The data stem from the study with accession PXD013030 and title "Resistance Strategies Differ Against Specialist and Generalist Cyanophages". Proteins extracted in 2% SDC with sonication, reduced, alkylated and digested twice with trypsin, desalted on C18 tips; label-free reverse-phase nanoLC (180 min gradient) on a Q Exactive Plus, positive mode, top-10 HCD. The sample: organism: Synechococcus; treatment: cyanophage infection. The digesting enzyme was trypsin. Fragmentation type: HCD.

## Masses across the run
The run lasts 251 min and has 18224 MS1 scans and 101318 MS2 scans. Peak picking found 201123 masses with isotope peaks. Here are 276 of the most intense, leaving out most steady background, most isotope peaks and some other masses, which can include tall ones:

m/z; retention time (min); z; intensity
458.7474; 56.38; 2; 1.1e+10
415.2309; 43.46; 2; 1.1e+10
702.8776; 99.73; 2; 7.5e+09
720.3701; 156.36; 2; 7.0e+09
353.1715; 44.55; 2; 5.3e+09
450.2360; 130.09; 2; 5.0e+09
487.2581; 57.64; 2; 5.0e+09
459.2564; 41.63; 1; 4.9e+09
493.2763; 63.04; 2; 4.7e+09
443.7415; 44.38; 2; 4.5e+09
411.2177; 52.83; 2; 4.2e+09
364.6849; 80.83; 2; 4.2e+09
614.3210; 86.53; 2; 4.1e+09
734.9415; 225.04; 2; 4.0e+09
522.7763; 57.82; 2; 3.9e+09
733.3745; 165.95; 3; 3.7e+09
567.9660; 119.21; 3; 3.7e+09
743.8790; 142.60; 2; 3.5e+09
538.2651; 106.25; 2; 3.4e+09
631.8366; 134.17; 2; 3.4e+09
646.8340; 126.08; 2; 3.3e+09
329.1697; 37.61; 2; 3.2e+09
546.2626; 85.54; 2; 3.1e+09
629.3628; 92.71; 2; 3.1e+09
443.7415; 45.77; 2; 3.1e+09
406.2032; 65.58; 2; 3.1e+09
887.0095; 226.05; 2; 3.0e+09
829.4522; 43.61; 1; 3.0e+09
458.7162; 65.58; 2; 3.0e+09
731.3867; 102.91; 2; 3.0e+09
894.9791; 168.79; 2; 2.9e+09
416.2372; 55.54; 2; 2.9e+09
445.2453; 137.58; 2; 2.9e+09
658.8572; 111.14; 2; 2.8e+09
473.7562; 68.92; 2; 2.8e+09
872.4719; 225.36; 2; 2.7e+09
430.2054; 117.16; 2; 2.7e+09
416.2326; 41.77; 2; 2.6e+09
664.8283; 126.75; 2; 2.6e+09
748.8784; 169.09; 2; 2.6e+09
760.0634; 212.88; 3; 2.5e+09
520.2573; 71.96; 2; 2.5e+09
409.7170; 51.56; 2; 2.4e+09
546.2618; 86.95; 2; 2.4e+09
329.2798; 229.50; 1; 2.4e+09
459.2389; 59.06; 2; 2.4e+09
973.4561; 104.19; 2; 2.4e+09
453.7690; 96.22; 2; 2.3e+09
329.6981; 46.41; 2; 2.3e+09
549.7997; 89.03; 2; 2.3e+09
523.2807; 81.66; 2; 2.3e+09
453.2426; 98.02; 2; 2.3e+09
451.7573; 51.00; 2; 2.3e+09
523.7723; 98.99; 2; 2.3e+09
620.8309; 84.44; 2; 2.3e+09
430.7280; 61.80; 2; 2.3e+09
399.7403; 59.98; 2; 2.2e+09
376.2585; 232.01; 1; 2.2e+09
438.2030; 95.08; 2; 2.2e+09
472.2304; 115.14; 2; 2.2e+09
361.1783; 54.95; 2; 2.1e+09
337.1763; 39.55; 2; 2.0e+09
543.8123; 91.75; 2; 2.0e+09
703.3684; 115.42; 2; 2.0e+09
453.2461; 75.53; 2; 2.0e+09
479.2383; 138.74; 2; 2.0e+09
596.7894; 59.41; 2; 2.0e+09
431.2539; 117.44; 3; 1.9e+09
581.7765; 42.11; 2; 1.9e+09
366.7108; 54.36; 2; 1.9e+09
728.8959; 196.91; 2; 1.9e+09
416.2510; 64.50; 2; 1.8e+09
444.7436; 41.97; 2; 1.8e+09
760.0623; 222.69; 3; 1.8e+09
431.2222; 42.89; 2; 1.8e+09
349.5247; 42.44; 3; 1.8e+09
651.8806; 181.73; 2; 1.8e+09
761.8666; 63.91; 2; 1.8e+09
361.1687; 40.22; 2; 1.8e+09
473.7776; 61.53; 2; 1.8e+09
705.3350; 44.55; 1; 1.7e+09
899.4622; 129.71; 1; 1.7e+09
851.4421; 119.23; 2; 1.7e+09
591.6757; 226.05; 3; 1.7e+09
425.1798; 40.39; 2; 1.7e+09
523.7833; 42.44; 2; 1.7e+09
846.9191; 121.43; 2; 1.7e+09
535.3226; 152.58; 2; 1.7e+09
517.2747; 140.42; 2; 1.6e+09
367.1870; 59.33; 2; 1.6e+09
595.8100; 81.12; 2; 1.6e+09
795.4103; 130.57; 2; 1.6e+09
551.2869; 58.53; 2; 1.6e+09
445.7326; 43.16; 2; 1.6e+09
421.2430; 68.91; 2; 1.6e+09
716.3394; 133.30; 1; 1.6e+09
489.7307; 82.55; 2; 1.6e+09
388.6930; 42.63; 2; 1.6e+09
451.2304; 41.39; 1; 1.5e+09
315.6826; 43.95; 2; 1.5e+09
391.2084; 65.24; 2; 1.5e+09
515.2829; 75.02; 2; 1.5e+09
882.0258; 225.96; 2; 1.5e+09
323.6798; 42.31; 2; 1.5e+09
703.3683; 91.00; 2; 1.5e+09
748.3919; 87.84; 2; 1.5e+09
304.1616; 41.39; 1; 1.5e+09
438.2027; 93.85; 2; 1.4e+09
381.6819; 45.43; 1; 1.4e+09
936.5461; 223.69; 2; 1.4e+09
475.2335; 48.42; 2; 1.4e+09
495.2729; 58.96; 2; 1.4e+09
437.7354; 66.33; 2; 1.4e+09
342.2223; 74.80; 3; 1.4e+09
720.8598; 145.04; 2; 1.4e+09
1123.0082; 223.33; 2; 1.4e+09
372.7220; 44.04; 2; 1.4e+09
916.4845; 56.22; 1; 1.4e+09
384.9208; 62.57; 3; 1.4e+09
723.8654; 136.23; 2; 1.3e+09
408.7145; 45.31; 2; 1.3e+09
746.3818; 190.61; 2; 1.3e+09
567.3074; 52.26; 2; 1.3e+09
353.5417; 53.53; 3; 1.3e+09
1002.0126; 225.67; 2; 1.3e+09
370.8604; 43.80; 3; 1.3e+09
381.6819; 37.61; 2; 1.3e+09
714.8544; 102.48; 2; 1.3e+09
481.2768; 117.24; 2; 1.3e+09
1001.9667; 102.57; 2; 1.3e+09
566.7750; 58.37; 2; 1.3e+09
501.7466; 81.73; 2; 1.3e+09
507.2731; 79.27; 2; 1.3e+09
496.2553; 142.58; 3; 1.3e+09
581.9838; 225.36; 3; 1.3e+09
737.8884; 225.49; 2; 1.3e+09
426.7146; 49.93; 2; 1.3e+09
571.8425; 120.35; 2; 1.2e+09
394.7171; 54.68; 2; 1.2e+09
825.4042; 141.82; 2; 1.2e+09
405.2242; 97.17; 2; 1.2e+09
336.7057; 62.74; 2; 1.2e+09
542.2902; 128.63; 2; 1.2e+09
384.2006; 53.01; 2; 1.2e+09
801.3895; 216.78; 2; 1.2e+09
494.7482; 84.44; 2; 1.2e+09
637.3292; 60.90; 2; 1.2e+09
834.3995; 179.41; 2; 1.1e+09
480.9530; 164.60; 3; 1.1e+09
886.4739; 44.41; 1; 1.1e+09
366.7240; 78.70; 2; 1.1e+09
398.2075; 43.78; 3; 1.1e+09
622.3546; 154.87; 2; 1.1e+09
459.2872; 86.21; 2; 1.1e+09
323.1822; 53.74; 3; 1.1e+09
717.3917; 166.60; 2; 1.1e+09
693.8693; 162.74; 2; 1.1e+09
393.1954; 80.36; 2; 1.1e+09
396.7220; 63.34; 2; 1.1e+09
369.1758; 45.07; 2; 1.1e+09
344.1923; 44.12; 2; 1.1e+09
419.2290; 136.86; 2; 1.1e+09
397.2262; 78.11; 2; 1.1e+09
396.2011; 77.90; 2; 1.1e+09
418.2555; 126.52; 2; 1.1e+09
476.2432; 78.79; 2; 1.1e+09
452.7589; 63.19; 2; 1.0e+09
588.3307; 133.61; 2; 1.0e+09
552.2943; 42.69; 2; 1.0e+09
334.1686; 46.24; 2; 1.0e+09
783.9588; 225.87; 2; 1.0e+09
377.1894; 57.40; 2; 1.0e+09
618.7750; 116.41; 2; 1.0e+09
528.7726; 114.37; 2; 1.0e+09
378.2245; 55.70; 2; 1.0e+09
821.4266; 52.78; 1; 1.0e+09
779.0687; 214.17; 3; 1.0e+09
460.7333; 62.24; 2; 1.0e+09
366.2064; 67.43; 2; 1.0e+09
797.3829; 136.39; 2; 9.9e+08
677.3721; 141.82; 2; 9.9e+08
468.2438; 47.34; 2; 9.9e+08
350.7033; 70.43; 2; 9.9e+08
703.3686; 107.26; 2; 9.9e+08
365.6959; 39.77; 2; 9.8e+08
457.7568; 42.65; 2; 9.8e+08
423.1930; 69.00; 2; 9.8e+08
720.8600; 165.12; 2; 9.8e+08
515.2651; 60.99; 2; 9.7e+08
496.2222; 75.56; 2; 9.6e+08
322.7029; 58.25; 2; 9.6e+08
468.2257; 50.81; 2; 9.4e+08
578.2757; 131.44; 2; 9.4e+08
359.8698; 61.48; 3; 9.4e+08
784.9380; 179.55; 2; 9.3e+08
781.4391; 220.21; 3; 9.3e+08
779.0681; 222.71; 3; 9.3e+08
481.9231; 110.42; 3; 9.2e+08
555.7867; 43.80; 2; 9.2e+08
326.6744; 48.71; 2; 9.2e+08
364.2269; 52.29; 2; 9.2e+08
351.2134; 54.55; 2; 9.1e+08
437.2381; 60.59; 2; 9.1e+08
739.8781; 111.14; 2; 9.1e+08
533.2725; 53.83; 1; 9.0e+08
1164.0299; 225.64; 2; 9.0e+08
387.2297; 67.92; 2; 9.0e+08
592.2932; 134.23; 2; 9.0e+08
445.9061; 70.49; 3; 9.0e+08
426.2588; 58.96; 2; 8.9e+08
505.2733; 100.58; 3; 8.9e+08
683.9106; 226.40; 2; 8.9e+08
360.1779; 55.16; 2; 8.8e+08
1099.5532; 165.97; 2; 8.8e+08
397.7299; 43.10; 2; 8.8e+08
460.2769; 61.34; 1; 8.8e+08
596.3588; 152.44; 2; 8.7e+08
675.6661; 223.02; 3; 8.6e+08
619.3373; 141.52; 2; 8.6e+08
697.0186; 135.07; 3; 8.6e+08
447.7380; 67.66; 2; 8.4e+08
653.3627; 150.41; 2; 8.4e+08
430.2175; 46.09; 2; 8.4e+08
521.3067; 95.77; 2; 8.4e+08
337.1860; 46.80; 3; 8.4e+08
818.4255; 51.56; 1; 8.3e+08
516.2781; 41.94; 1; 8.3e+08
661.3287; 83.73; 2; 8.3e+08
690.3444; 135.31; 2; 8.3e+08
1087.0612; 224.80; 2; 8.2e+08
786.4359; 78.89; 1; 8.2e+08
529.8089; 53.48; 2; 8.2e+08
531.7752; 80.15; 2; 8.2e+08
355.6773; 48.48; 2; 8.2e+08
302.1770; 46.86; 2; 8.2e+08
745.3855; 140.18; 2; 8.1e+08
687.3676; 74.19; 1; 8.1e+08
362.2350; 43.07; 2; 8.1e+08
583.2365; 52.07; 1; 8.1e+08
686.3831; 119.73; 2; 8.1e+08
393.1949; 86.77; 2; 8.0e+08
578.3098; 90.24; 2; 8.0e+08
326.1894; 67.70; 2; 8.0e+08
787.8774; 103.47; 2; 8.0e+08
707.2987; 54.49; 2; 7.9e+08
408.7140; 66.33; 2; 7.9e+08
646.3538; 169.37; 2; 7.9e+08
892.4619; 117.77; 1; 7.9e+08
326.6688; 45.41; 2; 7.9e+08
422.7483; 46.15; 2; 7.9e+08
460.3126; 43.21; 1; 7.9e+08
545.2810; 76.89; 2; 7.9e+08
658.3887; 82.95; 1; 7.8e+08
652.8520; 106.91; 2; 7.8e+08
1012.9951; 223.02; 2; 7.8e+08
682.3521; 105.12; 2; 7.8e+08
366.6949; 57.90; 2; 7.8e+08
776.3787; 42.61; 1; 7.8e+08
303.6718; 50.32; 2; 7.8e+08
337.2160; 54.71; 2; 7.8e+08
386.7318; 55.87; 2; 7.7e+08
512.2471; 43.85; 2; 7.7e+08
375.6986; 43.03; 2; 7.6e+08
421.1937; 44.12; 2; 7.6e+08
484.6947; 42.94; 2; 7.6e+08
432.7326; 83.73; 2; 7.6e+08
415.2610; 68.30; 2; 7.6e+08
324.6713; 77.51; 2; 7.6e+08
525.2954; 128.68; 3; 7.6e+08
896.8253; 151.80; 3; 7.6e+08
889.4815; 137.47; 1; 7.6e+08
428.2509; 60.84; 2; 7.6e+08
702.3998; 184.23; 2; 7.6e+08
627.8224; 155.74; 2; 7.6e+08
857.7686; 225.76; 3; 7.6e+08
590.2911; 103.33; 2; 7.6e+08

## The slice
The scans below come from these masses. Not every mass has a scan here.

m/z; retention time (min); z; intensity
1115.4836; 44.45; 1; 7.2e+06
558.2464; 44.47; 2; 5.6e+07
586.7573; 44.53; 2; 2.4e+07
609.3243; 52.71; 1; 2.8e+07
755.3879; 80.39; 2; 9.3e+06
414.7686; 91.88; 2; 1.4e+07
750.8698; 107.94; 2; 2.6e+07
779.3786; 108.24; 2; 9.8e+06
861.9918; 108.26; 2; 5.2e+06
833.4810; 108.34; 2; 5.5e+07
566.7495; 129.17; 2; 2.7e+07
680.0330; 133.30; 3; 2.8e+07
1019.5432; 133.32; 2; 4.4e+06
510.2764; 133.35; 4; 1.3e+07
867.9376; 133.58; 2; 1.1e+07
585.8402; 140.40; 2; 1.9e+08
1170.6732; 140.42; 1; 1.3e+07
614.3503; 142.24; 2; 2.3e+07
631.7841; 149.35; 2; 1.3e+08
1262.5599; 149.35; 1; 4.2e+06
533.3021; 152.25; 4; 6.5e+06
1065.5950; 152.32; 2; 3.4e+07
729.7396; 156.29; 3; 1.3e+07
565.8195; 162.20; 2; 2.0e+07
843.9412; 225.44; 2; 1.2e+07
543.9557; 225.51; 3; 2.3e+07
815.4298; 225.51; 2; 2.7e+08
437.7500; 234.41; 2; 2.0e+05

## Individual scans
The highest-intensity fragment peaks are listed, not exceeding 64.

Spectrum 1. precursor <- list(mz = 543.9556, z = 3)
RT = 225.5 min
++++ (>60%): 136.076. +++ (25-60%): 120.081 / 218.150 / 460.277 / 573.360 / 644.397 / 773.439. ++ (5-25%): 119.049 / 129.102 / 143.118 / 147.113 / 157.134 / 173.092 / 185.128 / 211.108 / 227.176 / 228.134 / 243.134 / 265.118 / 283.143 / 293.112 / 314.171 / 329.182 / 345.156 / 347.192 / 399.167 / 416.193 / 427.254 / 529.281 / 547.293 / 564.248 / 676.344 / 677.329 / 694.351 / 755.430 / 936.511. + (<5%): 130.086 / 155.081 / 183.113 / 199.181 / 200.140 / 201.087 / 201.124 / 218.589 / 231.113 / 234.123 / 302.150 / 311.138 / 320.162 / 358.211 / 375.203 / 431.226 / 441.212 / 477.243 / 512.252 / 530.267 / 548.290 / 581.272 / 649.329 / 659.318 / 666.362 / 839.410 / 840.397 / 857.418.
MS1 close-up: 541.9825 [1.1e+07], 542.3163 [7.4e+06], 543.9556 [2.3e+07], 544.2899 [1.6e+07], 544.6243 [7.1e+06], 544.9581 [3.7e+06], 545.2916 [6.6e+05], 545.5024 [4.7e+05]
Top hit: LNFTAFYEALLEAK (high)
Fragment annotation:
| m/z | ion |
|---|---|
| 147.113 | y1 |
| 218.150 | y2 |
| 347.192 | y3 |
| 460.277 | y4 |
| 573.360 | y5 |
| 644.397 | y6 |
| 773.439 | y7 |
| 936.511 | y8 |
| 228.134 | b2 |
| 375.203 | b3 |
| 694.351 | b6 |
| 857.418 | b7 |
| 129.102 | y1-H2O |
| 130.086 | y1-NH3 |
| 201.124 | y2-NH3 |
| 329.182 | y3-H2O |
| 755.430 | y7-H2O |
| 211.108 | b2-NH3 |
| 529.281 | b5-H2O |
| 676.344 | b6-H2O |
| 677.329 | b6-NH3 |
| 839.410 | b7-H2O |
| 840.397 | b7-NH3 |
| 200.140 | a2 |
| 666.362 | a6 |
| 155.081 | int. TA-H2O |
| 157.134 | int. AL-CO |
| 173.092 | int. TA |
| 185.128 | int. AL |
| 199.181 | int. LL-CO |
| 201.087 | int. EA |
| 227.176 | int. LL |
| 243.134 | int. LE |
| 265.118 | int. YE-CO |
| 283.143 | int. FY-CO |
| 293.112 | int. YE |
| 302.150 | int. FTA-H2O |
| 311.138 | int. FY |
| 314.171 | int. EAL |
| 320.162 | int. FTA |
| 427.254 | int. EALL |
| 120.081 | imm. F |
| 136.076 | imm. Y |

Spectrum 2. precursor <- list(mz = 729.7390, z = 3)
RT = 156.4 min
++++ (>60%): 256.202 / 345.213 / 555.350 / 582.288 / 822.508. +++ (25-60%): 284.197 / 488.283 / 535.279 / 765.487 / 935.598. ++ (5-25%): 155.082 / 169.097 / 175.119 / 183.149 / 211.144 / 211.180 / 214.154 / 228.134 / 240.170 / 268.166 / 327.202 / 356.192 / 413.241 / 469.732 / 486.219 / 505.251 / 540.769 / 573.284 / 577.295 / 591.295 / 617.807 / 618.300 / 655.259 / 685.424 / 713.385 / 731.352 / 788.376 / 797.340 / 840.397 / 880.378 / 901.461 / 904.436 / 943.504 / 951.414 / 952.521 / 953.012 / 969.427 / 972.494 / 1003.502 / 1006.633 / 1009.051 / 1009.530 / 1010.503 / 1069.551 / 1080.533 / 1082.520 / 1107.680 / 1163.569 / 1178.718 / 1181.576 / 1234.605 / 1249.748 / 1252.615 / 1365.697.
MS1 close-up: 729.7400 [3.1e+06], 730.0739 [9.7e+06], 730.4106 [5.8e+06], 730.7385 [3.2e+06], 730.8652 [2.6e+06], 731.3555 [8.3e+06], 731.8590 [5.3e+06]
Top hit: (cam)-IIETADHTAATAIGPIPLPTK (medium)
Fragment annotation:
| m/z | ion |
|---|---|
| 345.213 | y3 |
| 555.350 | y5 |
| 765.487 | y7 |
| 822.508 | y8 |
| 935.598 | y9 |
| 1006.633 | y10 |
| 1107.680 | y11 |
| 1178.718 | y12 |
| 1249.748 | y13 |
| 1009.051 | y20++ |
| 284.197 | b2 |
| 413.241 | b3 |
| 469.732 | b8++ |
| 505.251 | b9++ |
| 1080.533 | b10 |
| 540.769 | b10++ |
| 1181.576 | b11 |
| 591.295 | b11++ |
| 1252.615 | b12 |
| 1365.697 | b13 |
| 327.202 | y3-H2O |
| 943.504 | y19-H2O++ |
| 1163.569 | b11-H2O |
| 582.288 | b11-H2O++ |
| 1234.605 | b12-H2O |
| 617.807 | b12-H2O++ |
| 256.202 | a2 |
| 155.082 | int. GP |
| 183.149 | int. PI-CO |
| 211.144 | int. PI |
| 268.166 | int. IGP |

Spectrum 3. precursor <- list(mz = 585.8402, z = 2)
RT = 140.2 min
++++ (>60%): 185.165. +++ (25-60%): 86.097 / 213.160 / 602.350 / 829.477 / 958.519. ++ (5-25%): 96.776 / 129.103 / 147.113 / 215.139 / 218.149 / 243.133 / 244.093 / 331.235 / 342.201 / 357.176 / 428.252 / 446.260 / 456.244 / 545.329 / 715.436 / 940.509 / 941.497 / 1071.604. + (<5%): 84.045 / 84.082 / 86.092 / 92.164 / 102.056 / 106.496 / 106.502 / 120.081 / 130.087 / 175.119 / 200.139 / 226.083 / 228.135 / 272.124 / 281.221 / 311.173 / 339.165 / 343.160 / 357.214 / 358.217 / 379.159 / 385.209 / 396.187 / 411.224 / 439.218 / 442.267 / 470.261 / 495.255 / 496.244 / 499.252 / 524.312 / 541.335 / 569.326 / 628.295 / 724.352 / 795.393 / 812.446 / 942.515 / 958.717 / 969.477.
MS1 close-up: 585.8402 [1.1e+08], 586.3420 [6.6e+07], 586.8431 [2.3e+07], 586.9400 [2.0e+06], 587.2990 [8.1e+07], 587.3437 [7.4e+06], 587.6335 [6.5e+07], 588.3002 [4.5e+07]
Top hit: VLENLGVDLAK (high)
Fragment annotation:
| m/z | ion |
|---|---|
| 147.113 | y1 |
| 218.149 | y2 |
| 331.235 | y3 |
| 446.260 | y4 |
| 545.329 | y5 |
| 602.350 | y6 |
| 715.436 | y7 |
| 358.217 | y7++ |
| 829.477 | y8 |
| 958.519 | y9 |
| 1071.604 | y10 |
| 213.160 | b2 |
| 342.201 | b3 |
| 456.244 | b4 |
| 569.326 | b5 |
| 129.103 | y1-H2O |
| 130.087 | y1-NH3 |
| 200.139 | y2-H2O |
| 428.252 | y4-H2O |
| 812.446 | y8-NH3 |
| 940.509 | y9-H2O |
| 941.497 | y9-NH3 |
| 439.218 | b4-NH3 |
| 185.165 | a2 |
| 541.335 | a5 |
| 215.139 | int. LE-CO |
| 226.083 | int. EN-H2O |
| 228.135 | int. NL |
| 243.133 | int. LE |
| 244.093 | int. EN |
| 272.124 | int. GVD |
| 339.165 | int. LEN-H2O |
| 357.176 | int. LEN |
| 385.209 | int. LGVD |
| 470.261 | int. LENL |
| 84.045 | imm. E-H2O |
| 84.082 | imm. K-NH3 |
| 86.097 | imm. L/I |
| 102.056 | imm. E |

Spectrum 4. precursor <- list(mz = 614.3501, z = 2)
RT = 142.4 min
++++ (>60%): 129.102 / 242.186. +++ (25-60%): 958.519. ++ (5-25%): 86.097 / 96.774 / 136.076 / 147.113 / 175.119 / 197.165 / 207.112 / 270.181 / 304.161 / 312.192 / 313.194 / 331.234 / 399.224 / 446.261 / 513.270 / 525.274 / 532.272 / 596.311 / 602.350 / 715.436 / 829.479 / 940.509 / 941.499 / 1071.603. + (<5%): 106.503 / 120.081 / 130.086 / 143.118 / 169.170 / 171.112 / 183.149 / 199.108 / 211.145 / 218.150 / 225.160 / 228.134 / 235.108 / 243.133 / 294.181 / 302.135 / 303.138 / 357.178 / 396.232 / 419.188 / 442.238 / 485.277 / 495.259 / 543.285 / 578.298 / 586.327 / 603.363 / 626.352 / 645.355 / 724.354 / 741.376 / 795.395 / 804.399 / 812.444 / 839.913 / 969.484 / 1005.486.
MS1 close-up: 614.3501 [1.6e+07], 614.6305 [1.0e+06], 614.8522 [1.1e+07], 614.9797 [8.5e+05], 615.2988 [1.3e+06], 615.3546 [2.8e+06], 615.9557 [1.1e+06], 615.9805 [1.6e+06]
Against scan 3, this peptide measures about 57.02 Da heavier. Recurring here: that scan's y2, y3, y4, y6, y7, y8, y9 and y10. Moved by the same mass: scan 3's b2 to 270.181, b3 to 399.224, b4 to 513.270, b5 to 626.352.
Top hit: (cam)-VLENLGVDLAK (medium)
Fragment annotation:
| m/z | ion |
|---|---|
| 147.113 | y1 |
| 218.150 | y2 |
| 331.234 | y3 |
| 446.261 | y4 |
| 602.350 | y6 |
| 715.436 | y7 |
| 829.479 | y8 |
| 958.519 | y9 |
| 1071.603 | y10 |
| 270.181 | b2 |
| 399.224 | b3 |
| 513.270 | b4 |
| 626.352 | b5 |
| 130.086 | y1-NH3 |
| 812.444 | y8-NH3 |
| 940.509 | y9-H2O |
| 941.499 | y9-NH3 |
| 495.259 | b4-H2O |
| 129.102 | a1 |
| 242.186 | a2 |
| 143.118 | int. LG-CO |
| 171.112 | int. LG |
| 228.134 | int. NL |
| 243.133 | int. LE |
| 357.178 | int. LEN |
| 86.097 | imm. L/I |

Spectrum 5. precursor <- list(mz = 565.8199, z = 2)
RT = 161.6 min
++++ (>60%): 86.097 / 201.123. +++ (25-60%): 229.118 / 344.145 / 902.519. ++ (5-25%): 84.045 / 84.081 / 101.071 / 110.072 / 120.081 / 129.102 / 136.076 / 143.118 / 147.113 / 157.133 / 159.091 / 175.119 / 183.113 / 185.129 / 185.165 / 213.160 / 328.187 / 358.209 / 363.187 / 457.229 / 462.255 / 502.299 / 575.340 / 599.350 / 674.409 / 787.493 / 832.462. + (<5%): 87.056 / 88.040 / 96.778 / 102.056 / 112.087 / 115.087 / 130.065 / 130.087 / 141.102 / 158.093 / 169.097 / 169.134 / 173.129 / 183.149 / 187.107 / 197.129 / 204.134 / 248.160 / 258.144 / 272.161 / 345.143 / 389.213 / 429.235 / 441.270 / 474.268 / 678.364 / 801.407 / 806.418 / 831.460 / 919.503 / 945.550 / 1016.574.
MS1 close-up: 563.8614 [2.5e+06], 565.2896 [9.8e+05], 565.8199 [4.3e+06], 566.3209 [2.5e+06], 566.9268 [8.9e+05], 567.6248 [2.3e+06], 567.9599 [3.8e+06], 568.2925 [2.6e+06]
Top hit: no peptide assigned

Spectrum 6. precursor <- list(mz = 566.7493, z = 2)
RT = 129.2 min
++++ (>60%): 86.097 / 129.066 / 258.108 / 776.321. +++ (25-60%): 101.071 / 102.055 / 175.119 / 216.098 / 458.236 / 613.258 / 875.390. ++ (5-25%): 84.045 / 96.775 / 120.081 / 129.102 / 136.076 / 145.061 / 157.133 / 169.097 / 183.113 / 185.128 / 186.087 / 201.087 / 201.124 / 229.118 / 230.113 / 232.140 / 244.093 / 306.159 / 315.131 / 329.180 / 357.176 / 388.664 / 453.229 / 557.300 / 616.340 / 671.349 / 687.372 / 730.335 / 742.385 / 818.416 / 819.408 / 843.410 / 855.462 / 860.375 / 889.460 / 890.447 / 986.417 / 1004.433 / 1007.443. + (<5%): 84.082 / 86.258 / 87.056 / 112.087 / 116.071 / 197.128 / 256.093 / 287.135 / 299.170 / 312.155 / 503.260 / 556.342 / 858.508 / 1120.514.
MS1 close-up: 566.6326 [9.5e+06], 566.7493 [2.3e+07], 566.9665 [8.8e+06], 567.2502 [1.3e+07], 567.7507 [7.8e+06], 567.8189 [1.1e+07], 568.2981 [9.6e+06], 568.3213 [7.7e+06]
Top hit: GAQ(deam)VYC(cam)FMR (high)
Fragment annotation:
| m/z | ion |
|---|---|
| 175.119 | y1 |
| 306.159 | y2 |
| 453.229 | y3 |
| 613.258 | y4 |
| 776.321 | y5 |
| 388.664 | y5++ |
| 875.390 | y6 |
| 1004.433 | y7 |
| 129.066 | b2 |
| 258.108 | b3 |
| 357.176 | b4 |
| 101.071 | a2 |
| 230.113 | a3 |
| 329.180 | a4 |
| 201.087 | int. AQ(deam) |
| 201.124 | int. Q(deam)V-CO |
| 229.118 | int. Q(deam)V |
| 112.087 | imm. R-NH3 |
| 120.081 | imm. F |
| 136.076 | imm. Y |

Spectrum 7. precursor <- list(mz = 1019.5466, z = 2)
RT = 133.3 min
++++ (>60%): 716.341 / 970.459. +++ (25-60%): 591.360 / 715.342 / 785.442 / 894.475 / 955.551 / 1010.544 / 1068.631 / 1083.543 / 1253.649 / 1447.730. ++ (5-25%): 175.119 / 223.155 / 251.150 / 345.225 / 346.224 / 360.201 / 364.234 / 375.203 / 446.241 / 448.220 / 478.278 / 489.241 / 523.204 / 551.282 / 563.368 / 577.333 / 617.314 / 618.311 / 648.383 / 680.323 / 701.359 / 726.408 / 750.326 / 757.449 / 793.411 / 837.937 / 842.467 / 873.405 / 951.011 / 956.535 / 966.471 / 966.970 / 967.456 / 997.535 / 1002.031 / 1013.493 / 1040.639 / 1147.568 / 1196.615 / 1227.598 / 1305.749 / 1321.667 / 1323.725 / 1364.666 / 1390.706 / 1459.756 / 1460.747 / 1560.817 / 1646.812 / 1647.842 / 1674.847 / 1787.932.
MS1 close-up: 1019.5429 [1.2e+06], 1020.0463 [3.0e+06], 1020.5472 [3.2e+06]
Top hit: none found

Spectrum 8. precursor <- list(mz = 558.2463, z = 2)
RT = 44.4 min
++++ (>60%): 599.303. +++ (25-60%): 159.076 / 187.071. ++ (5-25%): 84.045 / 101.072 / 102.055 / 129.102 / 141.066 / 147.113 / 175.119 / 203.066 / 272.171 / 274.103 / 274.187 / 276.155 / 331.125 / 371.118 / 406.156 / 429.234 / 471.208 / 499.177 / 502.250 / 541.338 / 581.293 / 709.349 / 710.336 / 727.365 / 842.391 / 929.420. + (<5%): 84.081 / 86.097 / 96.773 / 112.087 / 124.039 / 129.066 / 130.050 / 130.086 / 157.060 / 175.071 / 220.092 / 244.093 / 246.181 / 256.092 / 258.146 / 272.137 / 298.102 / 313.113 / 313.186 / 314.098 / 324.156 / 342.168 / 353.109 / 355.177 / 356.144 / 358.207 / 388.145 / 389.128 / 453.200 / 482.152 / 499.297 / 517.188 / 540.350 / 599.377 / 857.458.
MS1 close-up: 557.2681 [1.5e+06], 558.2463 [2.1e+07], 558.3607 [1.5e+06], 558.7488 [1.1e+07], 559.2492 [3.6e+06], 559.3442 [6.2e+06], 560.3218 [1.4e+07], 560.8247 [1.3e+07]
Top hit: GESDQPPEEK (high)
Fragment annotation:
| m/z | ion |
|---|---|
| 147.113 | y1 |
| 276.155 | y2 |
| 502.250 | y4 |
| 599.303 | y5 |
| 727.365 | y6 |
| 842.391 | y7 |
| 929.420 | y8 |
| 187.071 | b2 |
| 274.103 | b3 |
| 389.128 | b4 |
| 517.188 | b5 |
| 129.102 | y1-H2O |
| 130.086 | y1-NH3 |
| 258.146 | y2-H2O |
| 581.293 | y5-H2O |
| 709.349 | y6-H2O |
| 710.336 | y6-NH3 |
| 355.177 | y6-H2O++ |
| 256.092 | b3-H2O |
| 371.118 | b4-H2O |
| 499.177 | b5-H2O |
| 159.076 | a2 |
| 175.071 | int. SD-CO |
| 203.066 | int. SD |
| 244.093 | int. DQ |
| 313.113 | int. SDQ-H2O |
| 324.156 | int. PPE |
| 331.125 | int. SDQ |
| 356.144 | int. PEE |
| 453.200 | int. PPEE |
| 84.045 | imm. E-H2O |
| 84.081 | imm. K-NH3 |
| 101.072 | imm. Q |
| 102.055 | imm. E |

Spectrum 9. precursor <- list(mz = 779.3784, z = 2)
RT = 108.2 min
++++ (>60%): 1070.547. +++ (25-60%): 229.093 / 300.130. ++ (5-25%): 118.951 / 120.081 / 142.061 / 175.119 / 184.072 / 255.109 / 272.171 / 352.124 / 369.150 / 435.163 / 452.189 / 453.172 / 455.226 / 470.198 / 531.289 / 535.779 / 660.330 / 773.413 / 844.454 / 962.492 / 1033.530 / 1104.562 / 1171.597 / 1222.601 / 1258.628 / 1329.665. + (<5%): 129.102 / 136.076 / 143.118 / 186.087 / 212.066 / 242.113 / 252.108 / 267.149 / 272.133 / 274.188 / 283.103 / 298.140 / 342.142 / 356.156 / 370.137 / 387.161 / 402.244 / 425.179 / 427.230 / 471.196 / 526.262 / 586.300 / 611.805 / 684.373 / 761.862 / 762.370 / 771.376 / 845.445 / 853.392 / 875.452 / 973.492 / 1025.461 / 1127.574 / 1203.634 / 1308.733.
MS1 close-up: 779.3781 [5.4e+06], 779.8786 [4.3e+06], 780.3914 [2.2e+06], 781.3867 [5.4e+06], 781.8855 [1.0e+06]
Top hit: (cam)-GNASTPEALEEQVR (medium)
Fragment annotation:
| m/z | ion |
|---|---|
| 175.119 | y1 |
| 274.188 | y2 |
| 402.244 | y3 |
| 531.289 | y4 |
| 660.330 | y5 |
| 773.413 | y6 |
| 844.454 | y7 |
| 973.492 | y8 |
| 1070.547 | y9 |
| 535.779 | y9++ |
| 1171.597 | y10 |
| 586.300 | y10++ |
| 1258.628 | y11 |
| 1329.665 | y12 |
| 229.093 | b2 |
| 300.130 | b3 |
| 387.161 | b4 |
| 212.066 | b2-NH3 |
| 283.103 | b3-NH3 |
| 369.150 | b4-H2O |
| 370.137 | b4-NH3 |
| 470.198 | b5-H2O |
| 272.133 | a3 |
| 186.087 | int. NA |
| 298.140 | int. PEA |

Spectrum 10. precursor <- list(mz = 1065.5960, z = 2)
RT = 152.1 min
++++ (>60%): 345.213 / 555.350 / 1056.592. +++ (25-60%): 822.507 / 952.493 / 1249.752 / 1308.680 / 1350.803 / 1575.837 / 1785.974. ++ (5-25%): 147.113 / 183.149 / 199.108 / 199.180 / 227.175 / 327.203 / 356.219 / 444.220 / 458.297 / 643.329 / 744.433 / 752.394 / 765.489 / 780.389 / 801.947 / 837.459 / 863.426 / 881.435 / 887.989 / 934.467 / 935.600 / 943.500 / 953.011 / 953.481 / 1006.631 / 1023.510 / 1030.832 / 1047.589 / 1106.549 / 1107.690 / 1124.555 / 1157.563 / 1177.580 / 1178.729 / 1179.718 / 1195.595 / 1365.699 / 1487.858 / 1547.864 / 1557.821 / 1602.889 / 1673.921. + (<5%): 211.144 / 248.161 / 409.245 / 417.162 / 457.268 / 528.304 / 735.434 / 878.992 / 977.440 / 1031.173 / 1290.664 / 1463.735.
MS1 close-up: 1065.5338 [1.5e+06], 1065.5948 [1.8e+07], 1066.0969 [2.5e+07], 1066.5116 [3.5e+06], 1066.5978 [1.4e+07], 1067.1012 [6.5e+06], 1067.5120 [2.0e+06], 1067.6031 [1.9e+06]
Top hit: IIETADHTAATAIGPIPLPTK (high)
Fragment annotation:
| m/z | ion |
|---|---|
| 147.113 | y1 |
| 248.161 | y2 |
| 345.213 | y3 |
| 458.297 | y4 |
| 555.350 | y5 |
| 765.489 | y7 |
| 822.507 | y8 |
| 935.600 | y9 |
| 1006.631 | y10 |
| 1249.752 | y13 |
| 1350.803 | y14 |
| 1487.858 | y15 |
| 744.433 | y15++ |
| 1602.889 | y16 |
| 801.947 | y16++ |
| 1673.921 | y17 |
| 837.459 | y17++ |
| 887.989 | y18++ |
| 227.175 | b2 |
| 356.219 | b3 |
| 457.268 | b4 |
| 528.304 | b5 |
| 643.329 | b6 |
| 780.389 | b7 |
| 881.435 | b8 |
| 1023.510 | b10 |
| 1124.555 | b11 |
| 1195.595 | b12 |
| 1308.680 | b13 |
| 1365.699 | b14 |
| 1575.837 | b16 |
| 1785.974 | b18 |
| 327.203 | y3-H2O |
| 735.434 | y15-H2O++ |
| 943.500 | y19-H2O++ |
| 863.426 | b8-H2O |
| 934.467 | b9-H2O |
| 1106.549 | b11-H2O |
| 1177.580 | b12-H2O |
| 1290.664 | b13-H2O |
| 1557.821 | b16-H2O |
| 199.180 | a2 |
| 752.394 | a7 |
| 1056.592 | parent-H2O++ |
| 183.149 | int. PI-CO |
| 199.108 | int. PT |
| 211.144 | int. PI |
| 409.245 | int. PLPT |
| 417.162 | int. ETAD |

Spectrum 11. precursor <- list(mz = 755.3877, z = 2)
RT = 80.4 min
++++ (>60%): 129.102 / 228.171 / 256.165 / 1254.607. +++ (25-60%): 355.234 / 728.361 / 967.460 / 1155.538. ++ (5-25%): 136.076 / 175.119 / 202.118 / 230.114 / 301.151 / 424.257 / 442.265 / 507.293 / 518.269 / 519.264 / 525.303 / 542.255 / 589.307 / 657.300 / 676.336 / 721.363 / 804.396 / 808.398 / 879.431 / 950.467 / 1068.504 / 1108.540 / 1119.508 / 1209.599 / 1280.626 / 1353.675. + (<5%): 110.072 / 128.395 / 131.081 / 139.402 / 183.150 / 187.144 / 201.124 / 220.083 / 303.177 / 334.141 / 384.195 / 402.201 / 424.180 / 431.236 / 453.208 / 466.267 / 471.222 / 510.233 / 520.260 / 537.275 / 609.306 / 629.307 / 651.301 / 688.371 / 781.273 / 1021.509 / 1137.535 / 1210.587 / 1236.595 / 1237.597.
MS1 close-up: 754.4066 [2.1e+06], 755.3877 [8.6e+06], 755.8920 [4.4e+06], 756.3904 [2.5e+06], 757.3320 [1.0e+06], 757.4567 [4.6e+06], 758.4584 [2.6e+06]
Top hit: (cam)-VVVSTYQSASGAGAR (medium)
Fragment annotation:
| m/z | ion |
|---|---|
| 175.119 | y1 |
| 303.177 | y3 |
| 431.236 | y5 |
| 518.269 | y6 |
| 589.307 | y7 |
| 676.336 | y8 |
| 804.396 | y9 |
| 967.460 | y10 |
| 1068.504 | y11 |
| 1155.538 | y12 |
| 1254.607 | y13 |
| 1353.675 | y14 |
| 256.165 | b2 |
| 355.234 | b3 |
| 442.265 | b4 |
| 1137.535 | y12-H2O |
| 1236.595 | y13-H2O |
| 424.257 | b4-H2O |
| 525.303 | b5-H2O |
| 688.371 | b6-H2O |
| 129.102 | a1 |
| 228.171 | a2 |
| 136.076 | imm. Y |
| 1237.597 | y13-H2O iso1 |

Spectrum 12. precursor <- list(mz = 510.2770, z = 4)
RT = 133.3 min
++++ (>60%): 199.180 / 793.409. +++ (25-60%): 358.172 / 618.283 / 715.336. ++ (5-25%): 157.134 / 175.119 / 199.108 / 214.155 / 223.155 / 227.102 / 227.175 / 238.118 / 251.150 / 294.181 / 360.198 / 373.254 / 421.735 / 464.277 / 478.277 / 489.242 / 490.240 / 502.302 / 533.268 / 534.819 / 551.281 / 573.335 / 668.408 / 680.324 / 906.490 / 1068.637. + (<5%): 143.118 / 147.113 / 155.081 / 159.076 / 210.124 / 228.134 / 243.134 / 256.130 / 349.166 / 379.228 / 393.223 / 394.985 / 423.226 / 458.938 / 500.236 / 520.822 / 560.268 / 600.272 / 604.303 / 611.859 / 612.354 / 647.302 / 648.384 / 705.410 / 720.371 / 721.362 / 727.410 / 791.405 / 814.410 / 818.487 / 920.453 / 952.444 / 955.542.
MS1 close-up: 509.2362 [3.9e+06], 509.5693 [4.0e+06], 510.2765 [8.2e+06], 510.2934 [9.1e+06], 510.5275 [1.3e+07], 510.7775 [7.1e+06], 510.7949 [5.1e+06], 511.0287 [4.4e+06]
Top hit: unknown

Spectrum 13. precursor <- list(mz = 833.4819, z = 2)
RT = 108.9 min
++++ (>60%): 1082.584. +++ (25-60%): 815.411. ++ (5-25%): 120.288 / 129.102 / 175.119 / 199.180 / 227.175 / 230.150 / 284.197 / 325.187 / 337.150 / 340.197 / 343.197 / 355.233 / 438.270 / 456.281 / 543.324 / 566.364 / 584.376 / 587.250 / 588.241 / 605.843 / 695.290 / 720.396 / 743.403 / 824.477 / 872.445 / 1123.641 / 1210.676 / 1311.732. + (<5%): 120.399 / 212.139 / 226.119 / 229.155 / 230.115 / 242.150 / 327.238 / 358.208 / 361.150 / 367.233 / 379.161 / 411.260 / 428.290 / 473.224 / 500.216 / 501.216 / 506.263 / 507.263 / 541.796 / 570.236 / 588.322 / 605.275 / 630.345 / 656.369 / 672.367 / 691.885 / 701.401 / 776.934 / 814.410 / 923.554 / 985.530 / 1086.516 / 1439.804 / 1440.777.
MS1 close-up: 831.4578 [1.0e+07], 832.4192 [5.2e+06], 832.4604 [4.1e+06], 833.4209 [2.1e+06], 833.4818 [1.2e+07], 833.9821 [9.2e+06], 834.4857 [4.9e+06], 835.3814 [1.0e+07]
Top hit: LIGATKPLEAEPGTIR (high)
Fragment annotation:
| m/z | ion |
|---|---|
| 175.119 | y1 |
| 543.324 | y5 |
| 672.367 | y6 |
| 743.403 | y7 |
| 872.445 | y8 |
| 985.530 | y9 |
| 1082.584 | y10 |
| 541.796 | y10++ |
| 1210.676 | y11 |
| 605.843 | y11++ |
| 1311.732 | y12 |
| 656.369 | y12++ |
| 691.885 | y13++ |
| 720.396 | y14++ |
| 776.934 | y15++ |
| 227.175 | b2 |
| 284.197 | b3 |
| 355.233 | b4 |
| 456.281 | b5 |
| 584.376 | b6 |
| 923.554 | b9 |
| 1123.641 | b11 |
| 438.270 | b5-H2O |
| 566.364 | b6-H2O |
| 199.180 | a2 |
| 327.238 | a4 |
| 428.290 | a5 |
| 824.477 | parent-H2O++ |
| 212.139 | int. TK-H2O |
| 230.115 | int. GAT |
| 230.150 | int. TK |
| 242.150 | int. IGA |
| 343.197 | int. IGAT |
| 358.208 | int. GATK |

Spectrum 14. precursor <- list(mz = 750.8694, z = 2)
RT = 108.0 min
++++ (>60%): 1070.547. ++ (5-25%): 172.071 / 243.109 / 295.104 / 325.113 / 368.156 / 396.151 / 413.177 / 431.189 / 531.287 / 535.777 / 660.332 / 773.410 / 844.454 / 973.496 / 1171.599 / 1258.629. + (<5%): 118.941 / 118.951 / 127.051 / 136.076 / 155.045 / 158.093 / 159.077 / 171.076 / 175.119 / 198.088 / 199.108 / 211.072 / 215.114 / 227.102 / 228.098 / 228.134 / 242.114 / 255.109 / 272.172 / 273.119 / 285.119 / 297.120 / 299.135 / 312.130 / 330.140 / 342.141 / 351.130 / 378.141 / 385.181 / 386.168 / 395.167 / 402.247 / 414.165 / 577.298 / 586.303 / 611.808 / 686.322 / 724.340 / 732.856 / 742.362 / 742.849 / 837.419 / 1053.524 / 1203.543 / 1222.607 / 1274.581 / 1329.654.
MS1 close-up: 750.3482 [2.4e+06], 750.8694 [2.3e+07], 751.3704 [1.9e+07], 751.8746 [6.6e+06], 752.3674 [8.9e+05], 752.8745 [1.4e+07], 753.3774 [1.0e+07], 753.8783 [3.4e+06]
Top hit: GNASTPEALEEQVR (high)
Fragment annotation:
| m/z | ion |
|---|---|
| 175.119 | y1 |
| 402.247 | y3 |
| 531.287 | y4 |
| 660.332 | y5 |
| 773.410 | y6 |
| 844.454 | y7 |
| 973.496 | y8 |
| 1070.547 | y9 |
| 535.777 | y9++ |
| 1171.599 | y10 |
| 586.303 | y10++ |
| 1258.629 | y11 |
| 1329.654 | y12 |
| 172.071 | b2 |
| 243.109 | b3 |
| 330.140 | b4 |
| 431.189 | b5 |
| 158.093 | y1-NH3 |
| 1053.524 | y9-NH3 |
| 577.298 | y10-H2O++ |
| 155.045 | b2-NH3 |
| 312.130 | b4-H2O |
| 413.177 | b5-H2O |
| 414.165 | b5-NH3 |
| 215.114 | a3 |
| 742.362 | parent-NH3++ |
| 159.077 | int. AS |
| 199.108 | int. TP |
| 227.102 | int. PE |
| 228.134 | int. QV |
| 255.109 | int. NAS-H2O |
| 273.119 | int. NAS |

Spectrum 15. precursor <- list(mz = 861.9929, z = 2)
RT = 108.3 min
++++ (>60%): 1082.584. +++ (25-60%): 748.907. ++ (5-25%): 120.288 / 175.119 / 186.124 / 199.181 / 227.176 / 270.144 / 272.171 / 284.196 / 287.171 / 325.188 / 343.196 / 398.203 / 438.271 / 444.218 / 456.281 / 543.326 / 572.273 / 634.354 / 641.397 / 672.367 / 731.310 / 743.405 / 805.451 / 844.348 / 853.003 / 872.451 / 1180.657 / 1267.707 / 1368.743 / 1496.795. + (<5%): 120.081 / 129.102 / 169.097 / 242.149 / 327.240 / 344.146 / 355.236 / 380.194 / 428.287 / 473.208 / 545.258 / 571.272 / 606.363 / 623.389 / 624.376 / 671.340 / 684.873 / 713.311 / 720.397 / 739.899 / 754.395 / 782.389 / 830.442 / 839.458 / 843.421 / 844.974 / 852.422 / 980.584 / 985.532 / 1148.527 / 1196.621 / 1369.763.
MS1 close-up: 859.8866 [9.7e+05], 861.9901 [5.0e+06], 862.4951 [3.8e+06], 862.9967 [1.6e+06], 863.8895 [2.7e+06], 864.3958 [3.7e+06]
Compared with scan 13, the neutral mass is about 57.02 Da heavier. Recurring here: scan 13's b5, y1, y5, y6, y7, y8, y9 and y10. Moved by the same mass, divided by the ion's charge: scan 13's b6 to 641.397, b9 to 980.584, b11 to 1180.657, y11 to 1267.707, y11++ to 634.354.
Top hit: LIGATK(cam)PLEAEPGTIR (fairly high)
Fragment annotation:
| m/z | ion |
|---|---|
| 175.119 | y1 |
| 543.326 | y5 |
| 672.367 | y6 |
| 743.405 | y7 |
| 872.451 | y8 |
| 985.532 | y9 |
| 1082.584 | y10 |
| 1267.707 | y11 |
| 634.354 | y11++ |
| 1368.743 | y12 |
| 684.873 | y12++ |
| 720.397 | y13++ |
| 1496.795 | y14 |
| 748.907 | y14++ |
| 805.451 | y15++ |
| 227.176 | b2 |
| 284.196 | b3 |
| 355.236 | b4 |
| 456.281 | b5 |
| 641.397 | b6 |
| 980.584 | b9 |
| 1180.657 | b11 |
| 739.899 | y14-H2O++ |
| 438.271 | b5-H2O |
| 623.389 | b6-H2O |
| 624.376 | b6-NH3 |
| 199.181 | a2 |
| 327.240 | a4 |
| 428.287 | a5 |
| 242.149 | int. IGA |
| 287.171 | int. TK(cam) |
| 343.196 | int. IGAT |

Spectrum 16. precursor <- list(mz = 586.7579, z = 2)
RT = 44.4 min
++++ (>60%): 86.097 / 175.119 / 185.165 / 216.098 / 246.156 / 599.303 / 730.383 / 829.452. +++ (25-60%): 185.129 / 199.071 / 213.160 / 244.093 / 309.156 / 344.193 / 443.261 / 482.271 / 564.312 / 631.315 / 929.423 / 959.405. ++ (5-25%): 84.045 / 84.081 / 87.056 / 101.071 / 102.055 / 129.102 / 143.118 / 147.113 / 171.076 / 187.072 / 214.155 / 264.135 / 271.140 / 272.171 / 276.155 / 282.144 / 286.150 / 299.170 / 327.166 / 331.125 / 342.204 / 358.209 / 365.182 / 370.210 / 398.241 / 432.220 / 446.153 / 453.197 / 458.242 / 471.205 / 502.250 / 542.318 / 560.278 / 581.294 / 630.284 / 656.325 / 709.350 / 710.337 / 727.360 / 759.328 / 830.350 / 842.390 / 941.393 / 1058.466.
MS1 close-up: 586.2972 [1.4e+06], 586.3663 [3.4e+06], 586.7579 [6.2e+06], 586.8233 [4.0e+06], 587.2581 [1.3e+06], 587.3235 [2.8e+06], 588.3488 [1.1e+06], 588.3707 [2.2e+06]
Compared with scan 8, the neutral mass is about 57.02 Da heavier. Recurring here: that scan's y1, y2, y4, y5, y6, y7 and y8. Moved by the same mass: that scan's b2 to 244.093, b3 to 331.125, b4 to 446.153.
Top hit: (cam)-GESDQPPEEK (medium); alternatively GE(cam)SDQPPEEK (very low)
Fragment annotation (top candidate):
| m/z | ion |
|---|---|
| 147.113 | y1 |
| 276.155 | y2 |
| 502.250 | y4 |
| 599.303 | y5 |
| 727.360 | y6 |
| 842.390 | y7 |
| 929.423 | y8 |
| 1058.466 | y9 |
| 244.093 | b2 |
| 331.125 | b3 |
| 446.153 | b4 |
| 129.102 | y1-H2O |
| 581.294 | y5-H2O |
| 709.350 | y6-H2O |
| 710.337 | y6-NH3 |
| 87.056 | a1 |
| 216.098 | a2 |
| 453.197 | int. PPEE |
| 84.045 | imm. E-H2O |
| 84.081 | imm. K-NH3 |
| 101.071 | imm. Q |
| 102.055 | imm. E |

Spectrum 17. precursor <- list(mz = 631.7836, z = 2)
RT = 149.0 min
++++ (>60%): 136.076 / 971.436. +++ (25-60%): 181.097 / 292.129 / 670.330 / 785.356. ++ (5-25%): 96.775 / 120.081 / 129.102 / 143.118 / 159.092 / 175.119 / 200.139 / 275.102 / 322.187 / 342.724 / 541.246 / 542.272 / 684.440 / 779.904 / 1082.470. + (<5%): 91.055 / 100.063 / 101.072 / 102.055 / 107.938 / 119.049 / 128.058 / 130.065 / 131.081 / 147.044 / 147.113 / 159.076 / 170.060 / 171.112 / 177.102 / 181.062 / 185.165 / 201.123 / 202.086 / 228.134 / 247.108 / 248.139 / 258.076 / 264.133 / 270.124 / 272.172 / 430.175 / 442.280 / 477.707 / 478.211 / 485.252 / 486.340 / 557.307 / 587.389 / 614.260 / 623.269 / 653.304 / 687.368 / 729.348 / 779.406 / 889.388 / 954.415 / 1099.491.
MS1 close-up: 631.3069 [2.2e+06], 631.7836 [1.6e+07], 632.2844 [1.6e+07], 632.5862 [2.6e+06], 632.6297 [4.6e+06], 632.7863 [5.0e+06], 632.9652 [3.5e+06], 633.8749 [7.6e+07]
Top hit: YQWDQGYFR (high)
Fragment annotation:
| m/z | ion |
|---|---|
| 175.119 | y1 |
| 322.187 | y2 |
| 485.252 | y3 |
| 542.272 | y4 |
| 670.330 | y5 |
| 785.356 | y6 |
| 971.436 | y7 |
| 1099.491 | y8 |
| 292.129 | b2 |
| 478.211 | b3 |
| 653.304 | y5-NH3 |
| 954.415 | y7-NH3 |
| 477.707 | y7-NH3++ |
| 1082.470 | y8-NH3 |
| 541.246 | y8-H2O++ |
| 275.102 | b2-NH3 |
| 264.133 | a2 |
| 623.269 | parent-NH3++ |
| 430.175 | int. QWD |
| 101.072 | imm. Q |
| 120.081 | imm. F |
| 136.076 | imm. Y |
| 159.092 | imm. W |

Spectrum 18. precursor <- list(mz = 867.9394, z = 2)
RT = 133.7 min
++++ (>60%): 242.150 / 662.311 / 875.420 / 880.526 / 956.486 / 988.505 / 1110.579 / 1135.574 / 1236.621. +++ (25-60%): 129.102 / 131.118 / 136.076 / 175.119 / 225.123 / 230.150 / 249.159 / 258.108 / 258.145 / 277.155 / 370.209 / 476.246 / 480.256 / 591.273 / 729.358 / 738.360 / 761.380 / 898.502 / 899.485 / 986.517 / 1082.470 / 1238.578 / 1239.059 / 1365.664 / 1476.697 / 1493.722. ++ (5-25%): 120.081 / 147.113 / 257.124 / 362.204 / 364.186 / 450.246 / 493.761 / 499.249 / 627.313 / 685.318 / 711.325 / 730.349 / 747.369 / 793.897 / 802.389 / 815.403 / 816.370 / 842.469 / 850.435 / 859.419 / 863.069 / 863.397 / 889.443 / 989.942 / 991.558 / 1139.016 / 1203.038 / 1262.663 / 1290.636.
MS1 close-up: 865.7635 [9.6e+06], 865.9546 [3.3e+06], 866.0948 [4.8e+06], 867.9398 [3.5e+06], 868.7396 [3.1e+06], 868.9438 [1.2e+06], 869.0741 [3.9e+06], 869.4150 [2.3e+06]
Top hit: IQQETFLNVADNSGAK (high)
Fragment annotation:
| m/z | ion |
|---|---|
| 147.113 | y1 |
| 362.204 | y4 |
| 476.246 | y5 |
| 591.273 | y6 |
| 662.311 | y7 |
| 761.380 | y8 |
| 875.420 | y9 |
| 988.505 | y10 |
| 1135.574 | y11 |
| 1236.621 | y12 |
| 1365.664 | y13 |
| 1493.722 | y14 |
| 242.150 | b2 |
| 370.209 | b3 |
| 499.249 | b4 |
| 747.369 | b6 |
| 129.102 | y1-H2O |
| 258.145 | y3-NH3 |
| 1476.697 | y14-NH3 |
| 738.360 | y14-H2O++ |
| 802.389 | y15-H2O++ |
| 225.123 | b2-NH3 |
| 729.358 | b6-H2O |
| 956.486 | b8-H2O |
| 859.419 | parent-NH3++ |
| 257.124 | int. QQ |
| 258.108 | int. QE |
| 120.081 | imm. F |

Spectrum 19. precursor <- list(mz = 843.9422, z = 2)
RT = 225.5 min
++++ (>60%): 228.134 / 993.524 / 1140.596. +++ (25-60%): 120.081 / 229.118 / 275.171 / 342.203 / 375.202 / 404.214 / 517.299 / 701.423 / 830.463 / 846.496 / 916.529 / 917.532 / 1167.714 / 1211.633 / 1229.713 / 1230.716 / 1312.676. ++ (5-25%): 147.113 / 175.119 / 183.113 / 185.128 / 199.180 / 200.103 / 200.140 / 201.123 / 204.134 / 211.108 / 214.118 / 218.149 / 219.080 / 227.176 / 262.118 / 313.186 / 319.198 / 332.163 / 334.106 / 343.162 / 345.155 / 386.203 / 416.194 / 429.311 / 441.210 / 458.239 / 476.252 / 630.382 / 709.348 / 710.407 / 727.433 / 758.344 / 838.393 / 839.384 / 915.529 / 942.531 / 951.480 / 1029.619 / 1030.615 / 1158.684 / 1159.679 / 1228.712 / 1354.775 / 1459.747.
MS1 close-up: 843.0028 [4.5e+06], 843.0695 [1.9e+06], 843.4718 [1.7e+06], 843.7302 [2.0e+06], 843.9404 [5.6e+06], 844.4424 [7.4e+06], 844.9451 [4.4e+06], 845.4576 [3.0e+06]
Relative to scan 1, this peptide measures about 57.02 Da heavier. Shared peaks include scan 1's b2, b3, y1 and y2. Moved by the same mass: that scan's y3 to 404.214, y4 to 517.299, y5 to 630.382, y6 to 701.423, y7 to 830.463.
Top hit: LNFTAFYEALLE(cam)AK (medium)
Fragment annotation:
| m/z | ion |
|---|---|
| 147.113 | y1 |
| 218.149 | y2 |
| 404.214 | y3 |
| 517.299 | y4 |
| 630.382 | y5 |
| 701.423 | y6 |
| 830.463 | y7 |
| 993.524 | y8 |
| 1140.596 | y9 |
| 1211.633 | y10 |
| 1312.676 | y11 |
| 1459.747 | y12 |
| 228.134 | b2 |
| 375.202 | b3 |
| 476.252 | b4 |
| 201.123 | y2-NH3 |
| 386.203 | y3-H2O |
| 211.108 | b2-NH3 |
| 458.239 | b4-H2O |
| 200.140 | a2 |
| 185.128 | int. AL |
| 199.180 | int. LL-CO |
| 227.176 | int. LL |
| 262.118 | int. NF |
| 120.081 | imm. F |

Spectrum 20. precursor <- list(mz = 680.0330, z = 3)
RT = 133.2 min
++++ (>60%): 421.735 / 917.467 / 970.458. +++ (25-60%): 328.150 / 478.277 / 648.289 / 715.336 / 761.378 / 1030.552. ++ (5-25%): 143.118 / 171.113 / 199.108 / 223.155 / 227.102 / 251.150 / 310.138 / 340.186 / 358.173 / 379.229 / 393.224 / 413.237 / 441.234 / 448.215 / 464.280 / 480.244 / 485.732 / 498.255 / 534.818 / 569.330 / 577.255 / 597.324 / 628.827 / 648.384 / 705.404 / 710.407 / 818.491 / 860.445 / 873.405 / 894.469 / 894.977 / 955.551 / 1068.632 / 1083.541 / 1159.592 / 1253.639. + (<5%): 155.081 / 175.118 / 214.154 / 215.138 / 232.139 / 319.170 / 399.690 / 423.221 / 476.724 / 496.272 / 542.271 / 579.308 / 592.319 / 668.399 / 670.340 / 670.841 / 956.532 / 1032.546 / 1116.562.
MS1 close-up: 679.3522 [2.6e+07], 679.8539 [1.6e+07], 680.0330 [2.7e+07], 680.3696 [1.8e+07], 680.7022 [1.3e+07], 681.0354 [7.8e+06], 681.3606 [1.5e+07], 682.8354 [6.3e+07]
Top hit: no confident match

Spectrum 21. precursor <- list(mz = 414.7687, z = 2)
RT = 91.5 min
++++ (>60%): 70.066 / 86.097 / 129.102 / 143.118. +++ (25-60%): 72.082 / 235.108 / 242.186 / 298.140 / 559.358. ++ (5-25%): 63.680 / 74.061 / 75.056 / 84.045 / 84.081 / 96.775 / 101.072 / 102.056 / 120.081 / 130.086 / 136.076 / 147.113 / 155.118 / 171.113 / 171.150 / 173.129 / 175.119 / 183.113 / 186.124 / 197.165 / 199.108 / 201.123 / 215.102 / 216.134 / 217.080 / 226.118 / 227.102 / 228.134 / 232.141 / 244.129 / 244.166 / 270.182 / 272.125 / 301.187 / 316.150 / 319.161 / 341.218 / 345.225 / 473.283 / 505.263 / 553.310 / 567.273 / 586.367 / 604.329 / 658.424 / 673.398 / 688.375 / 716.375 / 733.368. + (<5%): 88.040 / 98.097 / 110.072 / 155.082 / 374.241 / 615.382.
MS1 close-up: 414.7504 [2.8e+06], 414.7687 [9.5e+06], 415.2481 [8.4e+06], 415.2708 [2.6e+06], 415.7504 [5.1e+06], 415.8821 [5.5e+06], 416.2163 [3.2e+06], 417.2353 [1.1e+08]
Top hit: none found

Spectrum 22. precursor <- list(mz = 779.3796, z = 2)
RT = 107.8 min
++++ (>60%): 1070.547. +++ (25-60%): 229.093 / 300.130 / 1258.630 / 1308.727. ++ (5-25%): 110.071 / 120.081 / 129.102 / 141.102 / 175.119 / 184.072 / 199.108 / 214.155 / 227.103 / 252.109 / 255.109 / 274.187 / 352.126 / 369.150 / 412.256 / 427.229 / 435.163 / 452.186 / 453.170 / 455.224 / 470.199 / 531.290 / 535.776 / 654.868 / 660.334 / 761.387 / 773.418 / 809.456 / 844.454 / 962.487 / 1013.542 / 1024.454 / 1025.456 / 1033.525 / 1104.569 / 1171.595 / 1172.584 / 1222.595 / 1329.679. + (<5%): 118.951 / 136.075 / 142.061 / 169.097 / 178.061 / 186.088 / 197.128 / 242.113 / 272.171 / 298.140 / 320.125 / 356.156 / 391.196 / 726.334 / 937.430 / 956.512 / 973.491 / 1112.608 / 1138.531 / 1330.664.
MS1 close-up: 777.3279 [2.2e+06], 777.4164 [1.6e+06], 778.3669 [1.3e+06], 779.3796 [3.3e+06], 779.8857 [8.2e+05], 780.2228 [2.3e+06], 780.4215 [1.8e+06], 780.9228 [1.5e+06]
Relative to scan 14, this peptide measures about 57.02 Da heavier. The peaks in common include scan 14's y6, y7, y8, y9, y9++, y10, y11 and y12. Moved by the same mass: that scan's b2 to 229.093, b3 to 300.130.
Top hit: (cam)-GNASTPEALEEQVR (medium)
Fragment annotation:
| m/z | ion |
|---|---|
| 175.119 | y1 |
| 274.187 | y2 |
| 531.290 | y4 |
| 660.334 | y5 |
| 773.418 | y6 |
| 844.454 | y7 |
| 973.491 | y8 |
| 1070.547 | y9 |
| 535.776 | y9++ |
| 1171.595 | y10 |
| 1258.630 | y11 |
| 1329.679 | y12 |
| 229.093 | b2 |
| 300.130 | b3 |
| 369.150 | b4-H2O |
| 470.199 | b5-H2O |
| 186.088 | int. NA |
| 199.108 | int. TP |
| 227.103 | int. PE |
| 298.140 | int. PEA |

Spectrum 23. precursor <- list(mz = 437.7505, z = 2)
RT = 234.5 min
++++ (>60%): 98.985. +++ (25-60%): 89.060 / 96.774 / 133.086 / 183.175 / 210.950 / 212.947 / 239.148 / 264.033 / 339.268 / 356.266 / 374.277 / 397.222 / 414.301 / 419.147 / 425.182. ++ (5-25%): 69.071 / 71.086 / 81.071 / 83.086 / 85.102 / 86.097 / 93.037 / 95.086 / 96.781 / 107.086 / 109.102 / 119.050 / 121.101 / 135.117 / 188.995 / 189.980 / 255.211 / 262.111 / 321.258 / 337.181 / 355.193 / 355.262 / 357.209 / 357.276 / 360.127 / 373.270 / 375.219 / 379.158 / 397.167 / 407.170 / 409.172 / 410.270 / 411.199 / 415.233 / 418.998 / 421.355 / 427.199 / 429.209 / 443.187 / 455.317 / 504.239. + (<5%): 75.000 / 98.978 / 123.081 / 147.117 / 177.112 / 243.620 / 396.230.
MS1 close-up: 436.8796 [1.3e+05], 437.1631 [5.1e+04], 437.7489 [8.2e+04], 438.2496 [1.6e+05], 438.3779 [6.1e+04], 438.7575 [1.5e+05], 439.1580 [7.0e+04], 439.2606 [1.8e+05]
Top hit: no confident match

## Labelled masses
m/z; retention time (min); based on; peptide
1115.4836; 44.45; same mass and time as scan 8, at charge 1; GESDQPPEEK
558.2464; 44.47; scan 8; GESDQPPEEK
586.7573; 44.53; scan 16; (cam)-GESDQPPEEK (site uncertain)
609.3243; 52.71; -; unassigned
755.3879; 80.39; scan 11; (cam)-VVVSTYQSASGAGAR (uncertain)
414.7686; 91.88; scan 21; unassigned
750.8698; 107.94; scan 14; GNASTPEALEEQVR
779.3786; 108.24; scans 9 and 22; (cam)-GNASTPEALEEQVR (uncertain)
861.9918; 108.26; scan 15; LIGATK(cam)PLEAEPGTIR
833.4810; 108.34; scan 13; LIGATKPLEAEPGTIR
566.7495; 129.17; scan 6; GAQ(deam)VYC(cam)FMR
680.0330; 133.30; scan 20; unassigned
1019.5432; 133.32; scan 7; unassigned
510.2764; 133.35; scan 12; unassigned
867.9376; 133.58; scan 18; IQQETFLNVADNSGAK
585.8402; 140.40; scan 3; VLENLGVDLAK
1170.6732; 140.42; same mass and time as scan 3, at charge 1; VLENLGVDLAK
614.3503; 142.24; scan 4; (cam)-VLENLGVDLAK (uncertain)
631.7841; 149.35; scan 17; YQWDQGYFR
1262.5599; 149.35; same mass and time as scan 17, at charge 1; YQWDQGYFR
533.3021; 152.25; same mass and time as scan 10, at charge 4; IIETADHTAATAIGPIPLPTK
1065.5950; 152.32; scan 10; IIETADHTAATAIGPIPLPTK
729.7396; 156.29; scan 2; (cam)-IIETADHTAATAIGPIPLPTK (uncertain)
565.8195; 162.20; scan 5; unassigned
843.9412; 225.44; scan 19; LNFTAFYEALLE(cam)AK (uncertain)
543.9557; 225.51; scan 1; LNFTAFYEALLEAK
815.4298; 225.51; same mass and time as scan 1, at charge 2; LNFTAFYEALLEAK
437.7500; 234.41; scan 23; unassigned